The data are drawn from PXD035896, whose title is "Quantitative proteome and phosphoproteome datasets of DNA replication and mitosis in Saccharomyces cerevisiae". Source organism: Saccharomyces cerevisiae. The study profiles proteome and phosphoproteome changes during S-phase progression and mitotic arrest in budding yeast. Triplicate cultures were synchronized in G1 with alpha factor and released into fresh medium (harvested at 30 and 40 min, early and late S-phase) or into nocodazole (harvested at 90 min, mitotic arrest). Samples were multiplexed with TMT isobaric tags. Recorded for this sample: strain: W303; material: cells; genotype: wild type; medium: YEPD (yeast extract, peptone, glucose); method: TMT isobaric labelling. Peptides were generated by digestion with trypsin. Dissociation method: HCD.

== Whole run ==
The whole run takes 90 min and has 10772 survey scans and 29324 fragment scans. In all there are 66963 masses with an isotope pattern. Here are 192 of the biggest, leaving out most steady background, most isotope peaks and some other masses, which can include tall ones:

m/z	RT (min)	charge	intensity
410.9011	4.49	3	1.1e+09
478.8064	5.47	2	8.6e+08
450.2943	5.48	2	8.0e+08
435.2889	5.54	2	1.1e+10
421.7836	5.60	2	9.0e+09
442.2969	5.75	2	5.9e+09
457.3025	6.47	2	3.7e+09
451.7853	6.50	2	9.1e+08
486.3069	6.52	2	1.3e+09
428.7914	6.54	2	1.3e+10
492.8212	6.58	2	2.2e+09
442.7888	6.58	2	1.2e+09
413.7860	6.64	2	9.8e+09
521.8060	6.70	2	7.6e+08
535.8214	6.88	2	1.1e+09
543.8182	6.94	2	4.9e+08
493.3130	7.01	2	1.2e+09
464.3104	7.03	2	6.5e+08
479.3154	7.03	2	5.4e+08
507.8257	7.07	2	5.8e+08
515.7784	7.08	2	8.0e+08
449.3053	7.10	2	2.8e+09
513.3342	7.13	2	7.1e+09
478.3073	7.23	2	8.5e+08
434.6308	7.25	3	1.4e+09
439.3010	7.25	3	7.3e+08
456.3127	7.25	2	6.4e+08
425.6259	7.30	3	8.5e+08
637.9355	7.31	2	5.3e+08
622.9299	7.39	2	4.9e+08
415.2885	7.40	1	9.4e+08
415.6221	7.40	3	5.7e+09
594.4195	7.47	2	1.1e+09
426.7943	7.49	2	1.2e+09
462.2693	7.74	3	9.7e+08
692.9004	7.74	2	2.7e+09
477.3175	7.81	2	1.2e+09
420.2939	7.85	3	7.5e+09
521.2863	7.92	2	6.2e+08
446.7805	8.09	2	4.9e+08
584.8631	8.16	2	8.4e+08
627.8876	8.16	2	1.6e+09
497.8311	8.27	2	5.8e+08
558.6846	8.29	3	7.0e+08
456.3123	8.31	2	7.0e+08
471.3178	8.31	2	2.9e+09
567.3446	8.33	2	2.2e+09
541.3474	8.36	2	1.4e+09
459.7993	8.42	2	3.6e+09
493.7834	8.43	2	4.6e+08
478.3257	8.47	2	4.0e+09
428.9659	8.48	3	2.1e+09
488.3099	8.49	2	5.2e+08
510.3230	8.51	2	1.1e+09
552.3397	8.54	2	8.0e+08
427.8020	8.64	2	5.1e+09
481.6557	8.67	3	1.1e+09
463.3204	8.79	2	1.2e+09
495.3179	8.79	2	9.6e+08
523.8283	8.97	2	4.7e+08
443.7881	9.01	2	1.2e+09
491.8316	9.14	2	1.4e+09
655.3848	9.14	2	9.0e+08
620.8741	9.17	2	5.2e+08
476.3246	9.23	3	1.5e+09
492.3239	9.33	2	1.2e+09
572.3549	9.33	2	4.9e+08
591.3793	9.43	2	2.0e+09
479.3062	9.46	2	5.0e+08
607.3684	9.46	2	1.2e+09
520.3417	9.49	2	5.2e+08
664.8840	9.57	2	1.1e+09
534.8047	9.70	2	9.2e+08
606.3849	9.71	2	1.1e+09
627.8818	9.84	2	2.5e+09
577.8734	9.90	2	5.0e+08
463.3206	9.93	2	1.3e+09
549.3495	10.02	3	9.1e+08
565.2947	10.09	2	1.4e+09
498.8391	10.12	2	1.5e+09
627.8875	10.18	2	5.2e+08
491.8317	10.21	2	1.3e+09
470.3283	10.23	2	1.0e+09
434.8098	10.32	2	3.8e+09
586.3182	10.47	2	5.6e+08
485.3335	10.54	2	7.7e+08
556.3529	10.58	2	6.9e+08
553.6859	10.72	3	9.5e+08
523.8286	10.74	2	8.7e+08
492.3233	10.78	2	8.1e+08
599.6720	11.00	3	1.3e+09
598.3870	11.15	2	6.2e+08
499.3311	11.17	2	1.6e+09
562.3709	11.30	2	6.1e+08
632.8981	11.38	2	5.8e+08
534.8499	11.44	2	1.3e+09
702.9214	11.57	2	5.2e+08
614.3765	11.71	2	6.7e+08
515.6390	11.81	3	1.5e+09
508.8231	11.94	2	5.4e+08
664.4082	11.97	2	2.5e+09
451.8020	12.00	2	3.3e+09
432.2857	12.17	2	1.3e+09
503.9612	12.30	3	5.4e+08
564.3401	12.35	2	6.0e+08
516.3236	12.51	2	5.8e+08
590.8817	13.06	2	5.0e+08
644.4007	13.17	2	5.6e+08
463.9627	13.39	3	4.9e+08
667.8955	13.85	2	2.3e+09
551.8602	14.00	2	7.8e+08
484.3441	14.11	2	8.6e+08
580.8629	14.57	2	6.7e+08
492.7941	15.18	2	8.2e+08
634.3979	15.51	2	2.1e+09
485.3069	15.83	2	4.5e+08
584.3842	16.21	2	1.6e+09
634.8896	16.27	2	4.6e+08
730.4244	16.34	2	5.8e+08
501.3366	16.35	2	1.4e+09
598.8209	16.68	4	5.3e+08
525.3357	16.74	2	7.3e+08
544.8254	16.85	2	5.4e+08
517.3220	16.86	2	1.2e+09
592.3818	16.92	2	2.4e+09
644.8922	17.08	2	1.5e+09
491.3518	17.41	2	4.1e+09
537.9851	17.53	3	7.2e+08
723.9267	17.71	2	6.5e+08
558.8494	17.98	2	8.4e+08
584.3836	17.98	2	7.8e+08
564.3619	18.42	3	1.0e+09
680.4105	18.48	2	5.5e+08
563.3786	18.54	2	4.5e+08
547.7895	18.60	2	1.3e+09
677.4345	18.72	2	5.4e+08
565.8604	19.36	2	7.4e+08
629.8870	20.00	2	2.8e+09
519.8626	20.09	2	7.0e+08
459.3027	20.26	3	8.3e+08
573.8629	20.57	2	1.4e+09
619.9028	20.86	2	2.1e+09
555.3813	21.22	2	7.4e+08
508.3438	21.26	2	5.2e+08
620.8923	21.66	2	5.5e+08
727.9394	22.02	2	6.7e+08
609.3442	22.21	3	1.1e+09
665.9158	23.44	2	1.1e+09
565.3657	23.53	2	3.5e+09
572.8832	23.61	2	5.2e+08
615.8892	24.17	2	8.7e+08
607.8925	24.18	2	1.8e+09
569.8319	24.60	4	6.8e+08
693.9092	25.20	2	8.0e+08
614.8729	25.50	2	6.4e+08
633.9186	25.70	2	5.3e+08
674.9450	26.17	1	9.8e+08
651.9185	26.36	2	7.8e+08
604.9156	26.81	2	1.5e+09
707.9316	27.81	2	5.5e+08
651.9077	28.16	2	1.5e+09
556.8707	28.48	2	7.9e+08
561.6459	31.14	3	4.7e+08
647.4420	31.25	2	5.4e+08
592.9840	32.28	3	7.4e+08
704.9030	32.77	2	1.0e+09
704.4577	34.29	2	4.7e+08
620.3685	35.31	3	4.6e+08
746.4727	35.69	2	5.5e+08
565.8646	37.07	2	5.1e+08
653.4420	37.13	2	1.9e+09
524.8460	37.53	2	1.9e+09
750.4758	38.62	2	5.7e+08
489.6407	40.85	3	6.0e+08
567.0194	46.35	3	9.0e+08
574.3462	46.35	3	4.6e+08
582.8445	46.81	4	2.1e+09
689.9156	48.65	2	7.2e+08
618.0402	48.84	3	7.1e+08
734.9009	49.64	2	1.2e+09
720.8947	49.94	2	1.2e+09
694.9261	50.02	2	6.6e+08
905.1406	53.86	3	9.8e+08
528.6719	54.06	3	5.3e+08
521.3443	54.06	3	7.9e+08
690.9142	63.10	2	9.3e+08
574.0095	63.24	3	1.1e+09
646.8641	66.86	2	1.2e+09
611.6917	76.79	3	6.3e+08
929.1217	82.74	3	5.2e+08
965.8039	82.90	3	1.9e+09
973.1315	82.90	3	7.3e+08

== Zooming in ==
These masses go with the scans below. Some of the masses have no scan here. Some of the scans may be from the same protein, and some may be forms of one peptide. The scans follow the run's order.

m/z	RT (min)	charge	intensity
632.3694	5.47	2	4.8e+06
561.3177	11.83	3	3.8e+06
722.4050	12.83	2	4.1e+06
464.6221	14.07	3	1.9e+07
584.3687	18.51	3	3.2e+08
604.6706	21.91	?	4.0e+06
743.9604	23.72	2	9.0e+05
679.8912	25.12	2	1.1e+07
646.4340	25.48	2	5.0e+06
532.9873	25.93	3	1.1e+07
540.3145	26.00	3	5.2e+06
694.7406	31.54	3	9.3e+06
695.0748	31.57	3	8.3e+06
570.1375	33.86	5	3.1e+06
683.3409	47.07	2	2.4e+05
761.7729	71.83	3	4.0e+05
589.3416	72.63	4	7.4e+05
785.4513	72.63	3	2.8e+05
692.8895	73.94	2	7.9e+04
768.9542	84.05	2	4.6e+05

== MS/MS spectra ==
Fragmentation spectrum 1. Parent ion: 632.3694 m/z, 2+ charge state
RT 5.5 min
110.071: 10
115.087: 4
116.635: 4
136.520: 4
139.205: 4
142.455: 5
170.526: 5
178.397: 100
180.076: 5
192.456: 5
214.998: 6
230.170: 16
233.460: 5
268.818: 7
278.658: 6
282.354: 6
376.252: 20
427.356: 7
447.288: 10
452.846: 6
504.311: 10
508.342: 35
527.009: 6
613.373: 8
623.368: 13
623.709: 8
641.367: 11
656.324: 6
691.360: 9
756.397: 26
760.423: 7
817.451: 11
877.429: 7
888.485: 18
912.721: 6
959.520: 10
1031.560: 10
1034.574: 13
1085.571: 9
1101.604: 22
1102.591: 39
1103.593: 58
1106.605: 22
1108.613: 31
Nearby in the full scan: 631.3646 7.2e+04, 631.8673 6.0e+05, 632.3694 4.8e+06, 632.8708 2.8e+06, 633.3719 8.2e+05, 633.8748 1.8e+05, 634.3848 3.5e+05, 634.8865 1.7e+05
Interpretation: (+304.21)-AAGHDGK(+304.21)
Posterior probability: 0.99
Protein: Enolase 2 (ENO2, P00925) (or a close relative)
Ions assigned: 110.07 is immonium H | 376.25 is b1 | 447.29 is b2 | 504.31 is b3 | 508.34 is y2 | 613.37 is a4 | 623.37 is y3 | 641.37 is b4 | 756.40 is b5 | 760.42 is y4 | 817.45 is y5 | 888.49 is y6

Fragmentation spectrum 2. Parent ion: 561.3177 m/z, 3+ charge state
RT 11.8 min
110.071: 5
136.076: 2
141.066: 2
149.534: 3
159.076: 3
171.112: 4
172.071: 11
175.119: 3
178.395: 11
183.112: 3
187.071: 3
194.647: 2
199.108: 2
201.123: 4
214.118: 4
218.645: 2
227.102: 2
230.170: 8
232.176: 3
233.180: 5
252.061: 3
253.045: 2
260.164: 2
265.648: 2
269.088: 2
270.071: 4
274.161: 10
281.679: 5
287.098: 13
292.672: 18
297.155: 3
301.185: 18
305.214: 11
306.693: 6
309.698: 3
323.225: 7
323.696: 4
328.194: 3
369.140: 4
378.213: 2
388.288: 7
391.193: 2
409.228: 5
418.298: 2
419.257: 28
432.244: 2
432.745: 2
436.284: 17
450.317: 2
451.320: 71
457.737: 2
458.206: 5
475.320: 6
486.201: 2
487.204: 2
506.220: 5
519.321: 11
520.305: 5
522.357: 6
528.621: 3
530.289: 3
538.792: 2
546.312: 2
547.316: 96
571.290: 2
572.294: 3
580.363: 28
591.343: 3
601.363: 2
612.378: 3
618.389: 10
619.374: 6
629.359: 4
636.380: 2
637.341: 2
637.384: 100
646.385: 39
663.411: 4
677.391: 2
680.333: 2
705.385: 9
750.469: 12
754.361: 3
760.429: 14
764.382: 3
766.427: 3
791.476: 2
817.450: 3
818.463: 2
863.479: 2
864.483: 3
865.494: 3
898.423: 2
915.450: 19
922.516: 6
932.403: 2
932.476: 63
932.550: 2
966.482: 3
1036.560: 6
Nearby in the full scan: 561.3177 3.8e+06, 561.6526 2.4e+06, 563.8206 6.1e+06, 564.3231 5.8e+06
Interpretation: (+304.21)-NQVNGDLGEK(+304.21)
Posterior probability: 0.99
Protein: Endoplasmic reticulum chaperone BiP (KAR2, P16474)
Ions assigned: 159.08 is int. GE-CO | 171.11 is int. LG | 172.07 is int. NG | 187.07 is int. GE | 214.12 is int. VN | 281.68 is y2-H2O++ | 287.10 is int. NGD | 305.21 is intact tag | 419.26 is b1 | 451.32 is y1 | 519.32 is a2 | 530.29 is b2-NH3 | 547.32 is b2 | 580.36 is y2 | 618.39 is a3 | 619.37 is y3-H2O | 629.36 is b3-NH3 | 637.38 is y3 | 646.39 is b3 | 750.47 is y4 | 760.43 is b4 | 817.45 is b5 | 865.49 is y5 | 915.45 is b6-NH3 | 922.52 is y6 | 932.48 is b6 | 1036.56 is y7

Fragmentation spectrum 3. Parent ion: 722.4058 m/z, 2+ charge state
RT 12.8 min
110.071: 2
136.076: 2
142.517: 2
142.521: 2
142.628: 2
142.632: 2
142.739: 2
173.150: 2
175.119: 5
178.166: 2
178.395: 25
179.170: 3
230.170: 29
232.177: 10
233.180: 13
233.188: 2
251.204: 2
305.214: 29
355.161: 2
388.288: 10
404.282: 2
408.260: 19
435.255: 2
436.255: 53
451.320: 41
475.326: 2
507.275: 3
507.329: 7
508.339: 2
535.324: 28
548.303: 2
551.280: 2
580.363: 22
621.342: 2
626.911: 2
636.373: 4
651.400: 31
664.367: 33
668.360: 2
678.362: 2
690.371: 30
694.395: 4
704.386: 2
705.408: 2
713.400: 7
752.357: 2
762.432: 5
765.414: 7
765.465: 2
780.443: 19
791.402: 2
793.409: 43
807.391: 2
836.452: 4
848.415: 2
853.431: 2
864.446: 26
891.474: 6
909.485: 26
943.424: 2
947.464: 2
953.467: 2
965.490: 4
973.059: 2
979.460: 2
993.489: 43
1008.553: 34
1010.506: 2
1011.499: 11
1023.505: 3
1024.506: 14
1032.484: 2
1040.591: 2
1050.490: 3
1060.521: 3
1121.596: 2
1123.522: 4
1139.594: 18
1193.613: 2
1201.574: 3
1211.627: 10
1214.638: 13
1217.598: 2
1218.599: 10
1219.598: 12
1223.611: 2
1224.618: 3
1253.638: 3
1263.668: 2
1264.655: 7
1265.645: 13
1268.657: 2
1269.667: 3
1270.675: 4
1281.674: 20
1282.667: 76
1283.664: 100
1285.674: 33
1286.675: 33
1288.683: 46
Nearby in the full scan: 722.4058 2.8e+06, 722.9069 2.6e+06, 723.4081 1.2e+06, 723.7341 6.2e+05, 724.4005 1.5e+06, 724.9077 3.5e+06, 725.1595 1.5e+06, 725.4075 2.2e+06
Interpretation: (+304.21)-MVEEAEK(+304.21)
Posterior probability: 0.99
Protein: Endoplasmic reticulum chaperone BiP (KAR2, P16474)
Ions assigned: 305.21 is intact tag | 408.26 is a1 | 436.26 is b1 | 451.32 is y1 | 507.33 is a2 | 535.32 is b2 | 580.36 is y2 | 636.37 is a3 | 651.40 is y3 | 664.37 is b3 | 713.40 is prec-H2O++ | 762.43 is y4-H2O | 765.41 is a4 | 780.44 is y4 | 793.41 is b4 | 836.45 is a5 | 864.45 is b5 | 891.47 is y5-H2O | 909.49 is y5 | 965.49 is a6 | 993.49 is b6 | 1008.55 is y6

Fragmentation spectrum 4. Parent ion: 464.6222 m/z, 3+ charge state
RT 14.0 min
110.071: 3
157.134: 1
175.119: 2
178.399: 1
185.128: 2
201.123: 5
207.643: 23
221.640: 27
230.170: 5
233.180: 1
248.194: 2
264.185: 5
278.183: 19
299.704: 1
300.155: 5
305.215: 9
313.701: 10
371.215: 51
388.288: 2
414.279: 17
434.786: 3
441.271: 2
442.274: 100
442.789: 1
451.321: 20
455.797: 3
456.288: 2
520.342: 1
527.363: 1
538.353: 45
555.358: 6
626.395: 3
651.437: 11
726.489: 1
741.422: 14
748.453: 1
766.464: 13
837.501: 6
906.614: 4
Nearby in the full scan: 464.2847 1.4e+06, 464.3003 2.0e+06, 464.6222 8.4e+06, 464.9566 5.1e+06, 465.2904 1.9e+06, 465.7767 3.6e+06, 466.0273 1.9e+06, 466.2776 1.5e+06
Interpretation: (+304.21)-HLADLSK(+304.21)
Posterior probability: 0.99
Protein: Enolase 2 (ENO2, P00925) (or a close relative)
Ions assigned: 110.07 is immonium H | 157.13 is int. LA-CO | 185.13 is int. LA | 201.12 is int. LS | 221.64 is b1++ | 278.18 is b2++ | 300.16 is int. LAD | 305.22 is intact tag | 313.70 is b3++ | 371.22 is b4++ | 414.28 is a1 | 442.27 is b1 | 451.32 is y1 | 520.34 is y2-H2O | 527.36 is a2 | 538.35 is y2 | 555.36 is b2 | 626.40 is b3 | 651.44 is y3 | 741.42 is b4 | 748.45 is y4-H2O | 766.46 is y4 | 837.50 is y5

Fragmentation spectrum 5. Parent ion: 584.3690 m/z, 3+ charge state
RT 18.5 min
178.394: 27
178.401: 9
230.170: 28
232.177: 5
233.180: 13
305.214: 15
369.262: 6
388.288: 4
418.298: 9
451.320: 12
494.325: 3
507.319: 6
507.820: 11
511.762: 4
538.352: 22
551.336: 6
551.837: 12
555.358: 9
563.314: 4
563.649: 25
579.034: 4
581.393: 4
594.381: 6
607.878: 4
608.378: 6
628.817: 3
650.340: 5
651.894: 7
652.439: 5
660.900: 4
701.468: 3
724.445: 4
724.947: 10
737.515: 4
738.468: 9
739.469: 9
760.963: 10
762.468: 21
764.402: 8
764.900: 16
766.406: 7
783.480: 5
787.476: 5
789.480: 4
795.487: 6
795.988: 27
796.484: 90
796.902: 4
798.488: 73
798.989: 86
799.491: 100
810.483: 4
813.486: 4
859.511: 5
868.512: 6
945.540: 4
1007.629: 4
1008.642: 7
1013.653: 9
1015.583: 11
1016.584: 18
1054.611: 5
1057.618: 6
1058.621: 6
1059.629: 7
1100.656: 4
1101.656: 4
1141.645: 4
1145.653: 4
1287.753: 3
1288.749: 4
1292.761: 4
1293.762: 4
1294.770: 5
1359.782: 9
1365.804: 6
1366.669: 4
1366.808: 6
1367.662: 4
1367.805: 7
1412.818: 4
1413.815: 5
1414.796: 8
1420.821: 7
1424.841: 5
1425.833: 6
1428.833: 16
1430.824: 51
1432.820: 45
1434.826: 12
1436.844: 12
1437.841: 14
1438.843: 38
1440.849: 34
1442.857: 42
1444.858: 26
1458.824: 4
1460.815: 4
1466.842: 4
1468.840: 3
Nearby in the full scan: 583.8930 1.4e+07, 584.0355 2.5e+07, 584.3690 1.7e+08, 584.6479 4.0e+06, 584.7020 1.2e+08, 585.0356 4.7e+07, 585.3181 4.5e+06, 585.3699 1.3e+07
Interpretation: (+304.21)-K(+304.21)FESISK(+304.21)
Posterior probability: 0.25
Also possible: (+304.21)-K(+304.21)FESLSK(+304.21) (confidence 0.25); none of these (confidence 0.50)
Protein: Endoplasmic reticulum chaperone BiP (KAR2, P16474) (or a close relative), if the peptide is right
Ions assigned (best match): 305.21 is intact tag | 369.26 is b1++ | 451.32 is y1 | 507.32 is b3++ | 538.35 is y2 | 737.52 is b1 | 738.47 is y4 | 1100.66 is b4 | 1101.66 is b4 isotope

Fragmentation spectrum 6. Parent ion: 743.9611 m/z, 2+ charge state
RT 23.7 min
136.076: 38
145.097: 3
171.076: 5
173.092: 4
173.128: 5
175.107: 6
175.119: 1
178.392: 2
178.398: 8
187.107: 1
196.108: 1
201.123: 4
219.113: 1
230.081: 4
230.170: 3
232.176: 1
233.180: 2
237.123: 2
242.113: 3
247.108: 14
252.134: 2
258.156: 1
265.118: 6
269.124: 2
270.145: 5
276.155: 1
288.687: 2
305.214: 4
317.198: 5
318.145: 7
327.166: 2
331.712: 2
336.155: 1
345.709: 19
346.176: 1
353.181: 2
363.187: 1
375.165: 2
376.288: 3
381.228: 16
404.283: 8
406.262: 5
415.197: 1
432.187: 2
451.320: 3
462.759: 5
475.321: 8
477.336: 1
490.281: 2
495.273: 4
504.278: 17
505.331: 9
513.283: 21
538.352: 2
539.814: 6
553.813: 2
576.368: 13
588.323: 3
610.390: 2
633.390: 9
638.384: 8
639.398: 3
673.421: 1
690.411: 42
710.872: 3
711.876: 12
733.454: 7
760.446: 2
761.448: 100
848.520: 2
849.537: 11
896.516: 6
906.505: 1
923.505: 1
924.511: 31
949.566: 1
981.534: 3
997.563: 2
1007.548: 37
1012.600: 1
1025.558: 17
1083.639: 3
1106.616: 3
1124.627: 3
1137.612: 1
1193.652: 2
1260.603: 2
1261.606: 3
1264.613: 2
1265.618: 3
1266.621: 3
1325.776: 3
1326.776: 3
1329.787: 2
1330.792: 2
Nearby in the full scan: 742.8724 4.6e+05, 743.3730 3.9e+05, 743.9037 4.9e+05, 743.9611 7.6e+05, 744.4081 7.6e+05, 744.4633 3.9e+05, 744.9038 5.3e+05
Interpretation: (+304.21)-VAYPITSK(+304.21)
Posterior probability: 0.90
Protein: Endoplasmic reticulum chaperone BiP (KAR2, P16474)
Ions assigned: 136.08 is immonium Y | 305.21 is intact tag | 376.29 is a1 | 404.28 is b1 | 451.32 is y1 | 475.32 is b2 | 538.35 is y2 | 610.39 is a3 | 638.38 is b3 | 639.40 is y3 | 848.52 is b5 | 849.54 is y5 | 949.57 is b6 | 1012.60 is y6 | 1083.64 is y7

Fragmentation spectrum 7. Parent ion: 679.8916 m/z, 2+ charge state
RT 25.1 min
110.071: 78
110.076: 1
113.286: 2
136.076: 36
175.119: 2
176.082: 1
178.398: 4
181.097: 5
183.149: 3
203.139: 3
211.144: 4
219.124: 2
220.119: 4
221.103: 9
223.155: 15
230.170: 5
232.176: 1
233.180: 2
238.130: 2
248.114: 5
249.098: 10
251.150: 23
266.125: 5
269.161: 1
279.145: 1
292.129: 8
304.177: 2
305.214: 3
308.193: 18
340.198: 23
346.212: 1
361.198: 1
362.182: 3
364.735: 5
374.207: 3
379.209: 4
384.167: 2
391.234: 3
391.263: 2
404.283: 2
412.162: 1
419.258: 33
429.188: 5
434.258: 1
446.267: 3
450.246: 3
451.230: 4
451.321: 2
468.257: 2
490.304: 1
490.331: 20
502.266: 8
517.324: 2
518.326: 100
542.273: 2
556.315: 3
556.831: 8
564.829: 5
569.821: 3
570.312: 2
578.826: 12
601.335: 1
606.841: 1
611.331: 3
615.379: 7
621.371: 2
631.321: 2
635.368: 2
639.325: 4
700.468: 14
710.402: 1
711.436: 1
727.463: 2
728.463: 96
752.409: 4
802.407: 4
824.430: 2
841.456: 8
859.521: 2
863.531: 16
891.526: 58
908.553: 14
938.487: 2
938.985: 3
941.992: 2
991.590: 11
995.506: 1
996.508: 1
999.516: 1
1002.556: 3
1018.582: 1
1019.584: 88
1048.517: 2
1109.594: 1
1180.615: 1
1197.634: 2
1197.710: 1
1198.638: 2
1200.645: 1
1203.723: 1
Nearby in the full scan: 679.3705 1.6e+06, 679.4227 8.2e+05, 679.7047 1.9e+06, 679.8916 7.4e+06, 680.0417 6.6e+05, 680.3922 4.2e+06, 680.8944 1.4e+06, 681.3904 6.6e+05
Interpretation: (+304.21)-NVPLYQHLA
Posterior probability: 0.99
Protein: Enolase 2 (ENO2, P00925)
Ions assigned: 110.07 is immonium H | 136.08 is immonium Y | 183.15 is int. PL-CO | 203.14 is y2 | 211.14 is int. PL | 223.16 is int. HL-CO | 238.13 is int. QH-CO | 251.15 is int. HL | 266.13 is int. QH | 292.13 is int. YQ | 305.21 is intact tag | 340.20 is y3 | 374.21 is int. PLY | 379.21 is int. QHL | 391.26 is a1 | 419.26 is b1 | 429.19 is int. YQH | 450.25 is y4-H2O | 451.23 is y4-NH3 | 468.26 is y4 | 490.33 is a2 | 502.27 is int. PLYQ | 518.33 is b2 | 542.27 is int. LYQH | 569.82 is b7-H2O++ | 570.31 is b7-NH3++ | 578.83 is b7++ | 615.38 is b3 | 631.32 is y5 | 635.37 is b8++ | 639.33 is int. PLYQH | 700.47 is a4 | 711.44 is b4-NH3 | 728.46 is b4 | 752.41 is int. PLYQHL | 824.43 is y7-NH3 | 841.46 is y7 | 863.53 is a5 | 891.53 is b5 | 991.59 is a6 | 1002.56 is b6-NH3 | 1019.58 is b6

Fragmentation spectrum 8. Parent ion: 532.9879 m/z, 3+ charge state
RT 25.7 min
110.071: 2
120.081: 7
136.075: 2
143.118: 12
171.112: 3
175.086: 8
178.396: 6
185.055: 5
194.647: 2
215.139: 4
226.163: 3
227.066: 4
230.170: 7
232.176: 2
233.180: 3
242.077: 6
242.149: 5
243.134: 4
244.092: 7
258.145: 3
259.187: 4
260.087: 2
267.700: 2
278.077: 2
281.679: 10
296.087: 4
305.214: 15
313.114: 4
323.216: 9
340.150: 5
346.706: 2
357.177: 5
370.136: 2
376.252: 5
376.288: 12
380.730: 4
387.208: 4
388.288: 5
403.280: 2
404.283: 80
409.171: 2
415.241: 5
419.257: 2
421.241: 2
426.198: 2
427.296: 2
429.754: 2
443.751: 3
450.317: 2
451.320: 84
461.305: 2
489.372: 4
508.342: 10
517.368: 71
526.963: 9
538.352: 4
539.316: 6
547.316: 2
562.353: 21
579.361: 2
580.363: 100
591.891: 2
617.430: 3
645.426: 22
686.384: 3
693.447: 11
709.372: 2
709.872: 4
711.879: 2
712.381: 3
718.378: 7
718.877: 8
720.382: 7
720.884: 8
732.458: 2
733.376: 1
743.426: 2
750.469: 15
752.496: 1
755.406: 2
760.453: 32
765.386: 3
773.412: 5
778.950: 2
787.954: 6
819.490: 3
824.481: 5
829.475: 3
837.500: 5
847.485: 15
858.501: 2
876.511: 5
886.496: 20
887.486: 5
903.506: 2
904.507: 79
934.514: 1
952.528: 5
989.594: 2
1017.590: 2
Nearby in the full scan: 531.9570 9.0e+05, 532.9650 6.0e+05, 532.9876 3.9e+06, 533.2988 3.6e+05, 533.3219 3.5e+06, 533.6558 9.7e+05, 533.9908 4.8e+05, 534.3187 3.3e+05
Interpretation: (+304.21)-VLQDSGLEK(+304.21)
Posterior probability: 0.99
Protein: Endoplasmic reticulum chaperone BiP (KAR2, P16474)
Ions assigned: 143.12 is int. GL-CO | 171.11 is int. GL | 215.14 is int. LE-CO | 226.16 is y1++ | 242.08 is int. DSG-H2O | 242.15 is int. LQ | 243.13 is int. LE | 244.09 is int. QD | 258.15 is int. SGL | 260.09 is int. DSG | 281.68 is y2-H2O++ | 305.21 is intact tag | 357.18 is int. LQD | 376.29 is a1 | 404.28 is b1 | 419.26 is y5++ | 451.32 is y1 | 489.37 is a2 | 517.37 is b2 | 562.35 is y2-H2O | 580.36 is y2 | 617.43 is a3 | 645.43 is b3 | 693.45 is y3 | 732.46 is y4-H2O | 743.43 is b4-NH3 | 750.47 is y4 | 760.45 is b4 | 819.49 is y5-H2O | 829.48 is b5-H2O | 837.50 is y5 | 847.49 is b5 | 876.51 is a6 | 886.50 is b6-H2O | 887.49 is b6-NH3 | 904.51 is b6 | 934.51 is y6-H2O | 952.53 is y6 | 989.59 is a7 | 1017.59 is b7

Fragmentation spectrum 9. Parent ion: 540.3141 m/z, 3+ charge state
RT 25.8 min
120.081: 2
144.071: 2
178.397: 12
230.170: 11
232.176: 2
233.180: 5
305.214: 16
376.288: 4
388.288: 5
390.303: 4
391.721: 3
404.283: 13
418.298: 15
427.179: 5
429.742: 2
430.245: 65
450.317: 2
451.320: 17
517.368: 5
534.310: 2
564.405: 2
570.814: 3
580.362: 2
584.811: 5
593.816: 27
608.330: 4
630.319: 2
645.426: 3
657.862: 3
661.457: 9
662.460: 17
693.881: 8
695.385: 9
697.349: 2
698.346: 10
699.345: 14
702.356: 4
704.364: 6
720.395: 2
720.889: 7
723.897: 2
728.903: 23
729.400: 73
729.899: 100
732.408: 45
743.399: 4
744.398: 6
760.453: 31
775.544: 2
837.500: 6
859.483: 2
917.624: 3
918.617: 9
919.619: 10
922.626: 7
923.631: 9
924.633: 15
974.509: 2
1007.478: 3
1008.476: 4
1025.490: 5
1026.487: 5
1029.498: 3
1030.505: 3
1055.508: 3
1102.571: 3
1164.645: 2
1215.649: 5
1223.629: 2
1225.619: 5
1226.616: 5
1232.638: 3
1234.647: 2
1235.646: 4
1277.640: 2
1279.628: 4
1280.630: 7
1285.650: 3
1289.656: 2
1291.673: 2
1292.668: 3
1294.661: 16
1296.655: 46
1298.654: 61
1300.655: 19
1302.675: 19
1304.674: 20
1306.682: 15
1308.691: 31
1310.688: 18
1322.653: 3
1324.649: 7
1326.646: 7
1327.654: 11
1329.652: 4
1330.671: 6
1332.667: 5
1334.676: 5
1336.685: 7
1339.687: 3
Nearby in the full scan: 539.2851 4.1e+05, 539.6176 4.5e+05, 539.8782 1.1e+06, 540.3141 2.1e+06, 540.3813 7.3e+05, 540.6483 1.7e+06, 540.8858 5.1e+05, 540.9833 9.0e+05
Interpretation: (+304.21)-VLQDSGLEK(+304.21) + a sodium ion in place of a proton (+21.982 Da) (site open)
Posterior probability: 0.40
Also possible: none of these (confidence 0.60)
Protein: Endoplasmic reticulum chaperone BiP (KAR2, P16474), if the peptide is right
Ions assigned: 305.21 is intact tag | 376.29 is a1 | 404.28 is b1 | 430.25 is y5++ | 451.32 is y1 | 517.37 is b2 | 534.31 is prec-H2O+++ | 608.33 is y8++ | 645.43 is b3 | 760.45 is b4 | 859.48 is y5 | 974.51 is y6 | 1102.57 is y7 | 1215.65 is y8

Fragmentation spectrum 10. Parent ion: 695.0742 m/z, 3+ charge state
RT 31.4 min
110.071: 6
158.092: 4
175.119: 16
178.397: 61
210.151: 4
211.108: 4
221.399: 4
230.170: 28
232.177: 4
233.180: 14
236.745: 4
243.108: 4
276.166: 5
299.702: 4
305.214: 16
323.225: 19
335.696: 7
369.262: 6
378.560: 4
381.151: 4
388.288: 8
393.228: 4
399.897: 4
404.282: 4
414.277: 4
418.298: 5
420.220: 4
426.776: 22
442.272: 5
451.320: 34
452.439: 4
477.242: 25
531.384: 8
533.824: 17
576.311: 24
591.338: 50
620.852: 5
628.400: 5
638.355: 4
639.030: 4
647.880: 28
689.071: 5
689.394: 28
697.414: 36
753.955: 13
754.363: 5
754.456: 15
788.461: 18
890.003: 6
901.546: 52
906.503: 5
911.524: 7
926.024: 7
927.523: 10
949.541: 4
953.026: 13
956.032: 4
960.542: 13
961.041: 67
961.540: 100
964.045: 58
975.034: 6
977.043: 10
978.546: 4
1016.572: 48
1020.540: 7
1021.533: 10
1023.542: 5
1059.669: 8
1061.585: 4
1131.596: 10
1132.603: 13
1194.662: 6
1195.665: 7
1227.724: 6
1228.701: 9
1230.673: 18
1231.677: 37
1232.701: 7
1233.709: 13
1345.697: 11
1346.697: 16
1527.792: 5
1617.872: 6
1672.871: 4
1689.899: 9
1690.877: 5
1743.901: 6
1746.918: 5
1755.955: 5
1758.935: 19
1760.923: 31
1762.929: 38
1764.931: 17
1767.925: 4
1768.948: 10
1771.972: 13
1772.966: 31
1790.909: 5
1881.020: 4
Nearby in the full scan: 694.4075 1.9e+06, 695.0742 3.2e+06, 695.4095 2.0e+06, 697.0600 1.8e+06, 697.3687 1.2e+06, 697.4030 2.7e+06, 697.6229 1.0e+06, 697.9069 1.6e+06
Interpretation: (+304.21)-K(+304.21)DVDDIVLVGGSTR via the M+1 peak
Posterior probability: 0.99
Protein: Endoplasmic reticulum chaperone BiP (KAR2, P16474)
Ions assigned: 158.09 is y1-NH3 | 175.12 is y1 | 276.17 is y2 | 305.21 is intact tag | 369.26 is b1++ | 420.22 is y4 | 426.78 is b2++ | 442.27 is y9-H2O++ | 477.24 is y5 | 533.82 is b4++ | 576.31 is y6 | 591.34 is b5++ | 647.88 is b6++ | 689.07 is prec-NH3+++ | 689.39 is y7 | 697.41 is b7++ | 753.96 is b8++ | 754.46 is b8++ isotope | 788.46 is y8 | 901.55 is y9 | 1016.57 is y10 | 1131.60 is y11 | 1132.60 is y11 isotope | 1230.67 is y12 | 1231.68 is y12 isotope | 1345.70 is y13 | 1346.70 is y13 isotope

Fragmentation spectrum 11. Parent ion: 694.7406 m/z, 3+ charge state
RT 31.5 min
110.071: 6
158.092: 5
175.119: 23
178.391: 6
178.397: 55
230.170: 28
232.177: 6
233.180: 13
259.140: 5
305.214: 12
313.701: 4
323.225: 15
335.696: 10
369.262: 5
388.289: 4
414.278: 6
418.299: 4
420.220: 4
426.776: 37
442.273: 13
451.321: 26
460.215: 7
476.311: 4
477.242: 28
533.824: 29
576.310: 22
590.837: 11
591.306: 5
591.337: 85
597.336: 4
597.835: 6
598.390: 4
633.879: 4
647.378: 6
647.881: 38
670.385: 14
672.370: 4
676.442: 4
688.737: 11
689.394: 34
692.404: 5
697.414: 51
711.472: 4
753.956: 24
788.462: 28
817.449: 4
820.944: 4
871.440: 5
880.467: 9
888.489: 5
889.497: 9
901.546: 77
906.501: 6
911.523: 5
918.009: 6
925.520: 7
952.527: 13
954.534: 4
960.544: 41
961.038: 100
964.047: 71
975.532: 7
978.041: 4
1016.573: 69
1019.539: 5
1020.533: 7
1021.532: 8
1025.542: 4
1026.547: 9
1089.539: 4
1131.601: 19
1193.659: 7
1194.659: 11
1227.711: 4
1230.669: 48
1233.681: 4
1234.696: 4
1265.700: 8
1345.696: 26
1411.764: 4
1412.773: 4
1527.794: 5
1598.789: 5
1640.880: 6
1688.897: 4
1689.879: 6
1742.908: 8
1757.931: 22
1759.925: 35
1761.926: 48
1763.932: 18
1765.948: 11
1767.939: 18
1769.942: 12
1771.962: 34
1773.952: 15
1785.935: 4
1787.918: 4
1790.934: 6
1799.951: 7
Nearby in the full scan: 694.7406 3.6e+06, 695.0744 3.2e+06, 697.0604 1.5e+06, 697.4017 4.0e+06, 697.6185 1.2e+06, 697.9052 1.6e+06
Interpretation: (+304.21)-K(+304.21)DVDDIVLVGGSTR
Posterior probability: 0.99
Protein: Endoplasmic reticulum chaperone BiP (KAR2, P16474)
Ions assigned: 158.09 is y1-NH3 | 175.12 is y1 | 259.14 is y2-NH3 | 305.21 is intact tag | 369.26 is b1++ | 420.22 is y4 | 426.78 is b2++ | 442.27 is y9-H2O++ | 460.22 is y5-NH3 | 476.31 is b3++ | 477.24 is y5 | 533.82 is b4++ | 576.31 is y6 | 591.34 is b5++ | 647.88 is b6++ | 672.37 is y7-NH3 | 688.74 is prec-H2O+++ | 689.39 is y7 | 697.41 is b7++ | 753.96 is b8++ | 788.46 is y8 | 901.55 is y9 | 1016.57 is y10 | 1131.60 is y11 | 1230.67 is y12 | 1345.70 is y13

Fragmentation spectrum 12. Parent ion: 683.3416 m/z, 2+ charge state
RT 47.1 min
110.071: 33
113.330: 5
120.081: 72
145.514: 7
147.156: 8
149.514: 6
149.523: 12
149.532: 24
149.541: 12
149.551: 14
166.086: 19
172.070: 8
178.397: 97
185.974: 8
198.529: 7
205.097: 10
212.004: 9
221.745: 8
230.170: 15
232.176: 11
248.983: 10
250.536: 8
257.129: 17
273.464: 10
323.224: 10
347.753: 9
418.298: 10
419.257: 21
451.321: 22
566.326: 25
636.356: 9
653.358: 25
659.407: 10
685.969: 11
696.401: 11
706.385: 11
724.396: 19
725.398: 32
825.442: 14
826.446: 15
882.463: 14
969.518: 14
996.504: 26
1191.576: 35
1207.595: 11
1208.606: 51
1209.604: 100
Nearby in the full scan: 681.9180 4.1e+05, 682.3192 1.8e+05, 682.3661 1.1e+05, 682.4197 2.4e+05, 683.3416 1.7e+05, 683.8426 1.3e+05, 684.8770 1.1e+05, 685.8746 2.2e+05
Interpretation: (+304.21)-NFSATGNFGF
Posterior probability: 0.99
Protein: Large ribosomal subunit protein uL5A (RPL11A, P0C0W9) (or a close relative)
Ions assigned: 120.08 is immonium F | 166.09 is y1 | 205.10 is y2-H2O | 419.26 is b1 | 566.33 is b2 | 653.36 is b3 | 696.40 is a4 | 706.39 is b4-H2O | 724.40 is b4 | 825.44 is b5 | 826.45 is b5 isotope | 882.46 is b6 | 996.50 is b7

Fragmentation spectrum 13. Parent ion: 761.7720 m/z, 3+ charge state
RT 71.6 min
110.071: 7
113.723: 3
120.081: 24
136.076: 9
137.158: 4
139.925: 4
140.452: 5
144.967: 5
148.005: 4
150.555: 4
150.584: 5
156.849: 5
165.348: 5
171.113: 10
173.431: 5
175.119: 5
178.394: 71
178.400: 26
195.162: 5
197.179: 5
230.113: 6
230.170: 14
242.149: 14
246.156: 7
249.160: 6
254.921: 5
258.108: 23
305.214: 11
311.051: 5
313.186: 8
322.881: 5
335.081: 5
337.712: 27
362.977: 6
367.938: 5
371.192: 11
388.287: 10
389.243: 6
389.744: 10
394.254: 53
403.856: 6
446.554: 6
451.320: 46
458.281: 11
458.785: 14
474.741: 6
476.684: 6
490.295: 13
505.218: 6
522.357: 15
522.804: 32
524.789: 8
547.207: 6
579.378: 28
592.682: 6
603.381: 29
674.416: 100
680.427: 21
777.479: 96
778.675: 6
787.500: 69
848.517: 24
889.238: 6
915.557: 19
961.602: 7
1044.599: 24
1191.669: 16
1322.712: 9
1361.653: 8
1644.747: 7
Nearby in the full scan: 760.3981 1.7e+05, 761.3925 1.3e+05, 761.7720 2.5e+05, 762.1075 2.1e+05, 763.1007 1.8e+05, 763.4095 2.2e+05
Interpretation: (+304.21)-GGALALQEFMIAPTGAK(+304.21)
Posterior probability: 0.99
Protein: Enolase 2 (ENO2, P00925) (or a close relative)
Ions assigned: 120.08 is immonium F | 230.11 is int. TGA | 242.15 is int. LQ | 258.11 is int. QE | 305.21 is intact tag | 313.19 is int. ALQ | 371.19 is int. LQE | 389.24 is y5++ | 451.32 is y1 | 490.30 is b3 | 522.36 is y2 | 579.38 is y3 | 603.38 is b4 | 674.42 is b5 | 680.43 is y4 | 777.48 is y5 | 787.50 is b6 | 848.52 is y6 | 915.56 is b7 | 961.60 is y7 | 1044.60 is b8 | 1191.67 is b9 | 1322.71 is b10

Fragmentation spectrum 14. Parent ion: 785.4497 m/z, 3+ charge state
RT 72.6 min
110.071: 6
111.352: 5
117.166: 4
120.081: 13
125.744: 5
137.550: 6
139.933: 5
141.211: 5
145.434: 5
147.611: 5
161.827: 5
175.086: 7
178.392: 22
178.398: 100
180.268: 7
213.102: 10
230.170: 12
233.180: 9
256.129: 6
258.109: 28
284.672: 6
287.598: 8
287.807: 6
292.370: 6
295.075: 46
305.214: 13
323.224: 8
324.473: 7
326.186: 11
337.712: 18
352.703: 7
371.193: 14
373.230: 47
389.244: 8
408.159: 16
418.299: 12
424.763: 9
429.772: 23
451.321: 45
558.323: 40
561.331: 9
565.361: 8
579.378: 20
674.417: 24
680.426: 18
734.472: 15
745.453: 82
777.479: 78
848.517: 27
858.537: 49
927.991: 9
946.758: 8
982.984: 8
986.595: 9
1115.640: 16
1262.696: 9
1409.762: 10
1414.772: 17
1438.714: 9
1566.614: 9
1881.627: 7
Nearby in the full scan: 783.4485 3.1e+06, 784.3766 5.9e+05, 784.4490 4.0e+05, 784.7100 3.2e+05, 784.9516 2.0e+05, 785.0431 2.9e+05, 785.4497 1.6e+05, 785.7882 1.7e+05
Against scan 13, this peptide measures about 71.03 Da heavier. The peaks in common include that scan's y1, y3, y4, y5, y5++ and y6. Shifted by that mass: scan 13's b3 to 561.33 (b4 here), b4 to 674.42 (b5 here), b5 to 745.45 (b6 here), b6 to 858.54 (b7 here), b7 to 986.60 (b8 here).
Interpretation: (+304.21)-AGGALALQEFMIAPTGAK(+304.21)
Posterior probability: 0.99
Protein: Enolase 2 (ENO2, P00925) (or a close relative)
Ions assigned: 120.08 is immonium F | 256.13 is int. PTG | 305.21 is intact tag | 371.19 is int. LQE | 389.24 is y5++ | 408.16 is int. EFM | 424.76 is y6++ | 451.32 is y1 | 561.33 is b4 | 579.38 is y3 | 674.42 is b5 | 680.43 is y4 | 745.45 is b6 | 777.48 is y5 | 848.52 is y6 | 858.54 is b7 | 986.60 is b8 | 1115.64 is b9 | 1262.70 is b10

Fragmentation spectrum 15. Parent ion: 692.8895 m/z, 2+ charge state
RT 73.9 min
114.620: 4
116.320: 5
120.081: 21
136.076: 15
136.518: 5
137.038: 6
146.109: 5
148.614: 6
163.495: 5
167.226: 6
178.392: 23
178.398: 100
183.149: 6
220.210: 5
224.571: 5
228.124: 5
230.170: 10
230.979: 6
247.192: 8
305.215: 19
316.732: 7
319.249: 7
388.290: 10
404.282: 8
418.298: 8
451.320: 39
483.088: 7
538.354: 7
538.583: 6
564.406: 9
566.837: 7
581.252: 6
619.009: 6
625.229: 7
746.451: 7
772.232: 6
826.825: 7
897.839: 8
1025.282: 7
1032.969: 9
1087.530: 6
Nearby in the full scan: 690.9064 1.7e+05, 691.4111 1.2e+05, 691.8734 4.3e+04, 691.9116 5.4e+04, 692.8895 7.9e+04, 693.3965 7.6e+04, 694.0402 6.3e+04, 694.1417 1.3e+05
Interpretation: no reliable match

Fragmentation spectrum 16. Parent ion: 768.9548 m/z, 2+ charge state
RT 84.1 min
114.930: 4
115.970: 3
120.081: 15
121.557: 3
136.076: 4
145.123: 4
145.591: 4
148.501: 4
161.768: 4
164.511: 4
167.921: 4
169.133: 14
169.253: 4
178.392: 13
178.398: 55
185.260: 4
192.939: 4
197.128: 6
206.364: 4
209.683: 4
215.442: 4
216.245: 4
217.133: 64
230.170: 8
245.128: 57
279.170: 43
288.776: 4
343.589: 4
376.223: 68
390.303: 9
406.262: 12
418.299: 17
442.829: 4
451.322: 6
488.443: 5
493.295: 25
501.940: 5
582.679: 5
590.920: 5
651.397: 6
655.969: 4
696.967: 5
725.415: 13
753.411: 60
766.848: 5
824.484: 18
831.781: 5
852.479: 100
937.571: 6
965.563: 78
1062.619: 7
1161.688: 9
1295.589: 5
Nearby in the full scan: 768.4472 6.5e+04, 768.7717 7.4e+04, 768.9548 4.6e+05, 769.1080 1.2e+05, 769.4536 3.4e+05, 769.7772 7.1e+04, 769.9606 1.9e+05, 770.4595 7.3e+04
Interpretation: (+304.21)-TSPYVLPVPFL
Posterior probability: 0.99
Protein: Enolase 2 (ENO2, P00925) (or a close relative)
Ions assigned: 120.08 is immonium F | 136.08 is immonium Y | 169.13 is int. PV-CO | 197.13 is int. PV | 217.13 is int. PF-CO | 245.13 is int. PF | 279.17 is y2 | 376.22 is y3 | 406.26 is b1 | 493.30 is b2 | 725.42 is a4 | 753.41 is b4 | 824.48 is a5 | 852.48 is b5 | 937.57 is a6 | 965.56 is b6 | 1062.62 is b7 | 1161.69 is b8

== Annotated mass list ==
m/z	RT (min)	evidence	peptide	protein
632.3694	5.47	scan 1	(+304.21)-AAGHDGK(+304.21)	ENO2 (or a close relative)
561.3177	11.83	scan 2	(+304.21)-NQVNGDLGEK(+304.21)	KAR2
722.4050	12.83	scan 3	(+304.21)-MVEEAEK(+304.21)	KAR2
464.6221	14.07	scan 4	(+304.21)-HLADLSK(+304.21)	ENO2 (or a close relative)
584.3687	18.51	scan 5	(+304.21)-K(+304.21)FESISK(+304.21) (only a guess)	KAR2 (or a close relative), if the peptide is right
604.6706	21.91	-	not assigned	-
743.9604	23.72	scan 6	(+304.21)-VAYPITSK(+304.21)	KAR2
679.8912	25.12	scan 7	(+304.21)-NVPLYQHLA	ENO2
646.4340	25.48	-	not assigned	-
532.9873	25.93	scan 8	(+304.21)-VLQDSGLEK(+304.21)	KAR2
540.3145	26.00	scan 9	(+304.21)-VLQDSGLEK(+304.21) plus a sodium ion in place of a proton (+21.982 Da), site not determined (only a guess)	KAR2, if the peptide is right
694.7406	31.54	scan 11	(+304.21)-K(+304.21)DVDDIVLVGGSTR	KAR2
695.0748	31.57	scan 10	(+304.21)-K(+304.21)DVDDIVLVGGSTR via the M+1 peak	KAR2
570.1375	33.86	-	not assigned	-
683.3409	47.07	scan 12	(+304.21)-NFSATGNFGF	RPL11A (or a close relative)
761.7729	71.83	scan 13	(+304.21)-GGALALQEFMIAPTGAK(+304.21)	ENO2 (or a close relative)
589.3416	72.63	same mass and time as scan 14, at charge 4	(+304.21)-AGGALALQEFMIAPTGAK(+304.21)	ENO2 (or a close relative)
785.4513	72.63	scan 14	(+304.21)-AGGALALQEFMIAPTGAK(+304.21)	ENO2 (or a close relative)
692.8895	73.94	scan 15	not assigned	-
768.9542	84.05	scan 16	(+304.21)-TSPYVLPVPFL	ENO2 (or a close relative)

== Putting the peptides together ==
- Scans 1, 4, 7, 13, 14 and 16: 6 peptides of Enolase 2 (ENO2, P00925). These scans cover residues 127-139, 142-152, 161-178 and 235-241 of its 437 residues. 5 of the peptides could also come from a close relative.
- Scans 2, 3, 6, 8, 10 and 11: 5 peptides of Endoplasmic reticulum chaperone BiP (KAR2, P16474). These scans cover residues 365-387, 561-567, 594-603 and 645-652 of its 682 residues. Scans 5 and 9 may belong here too.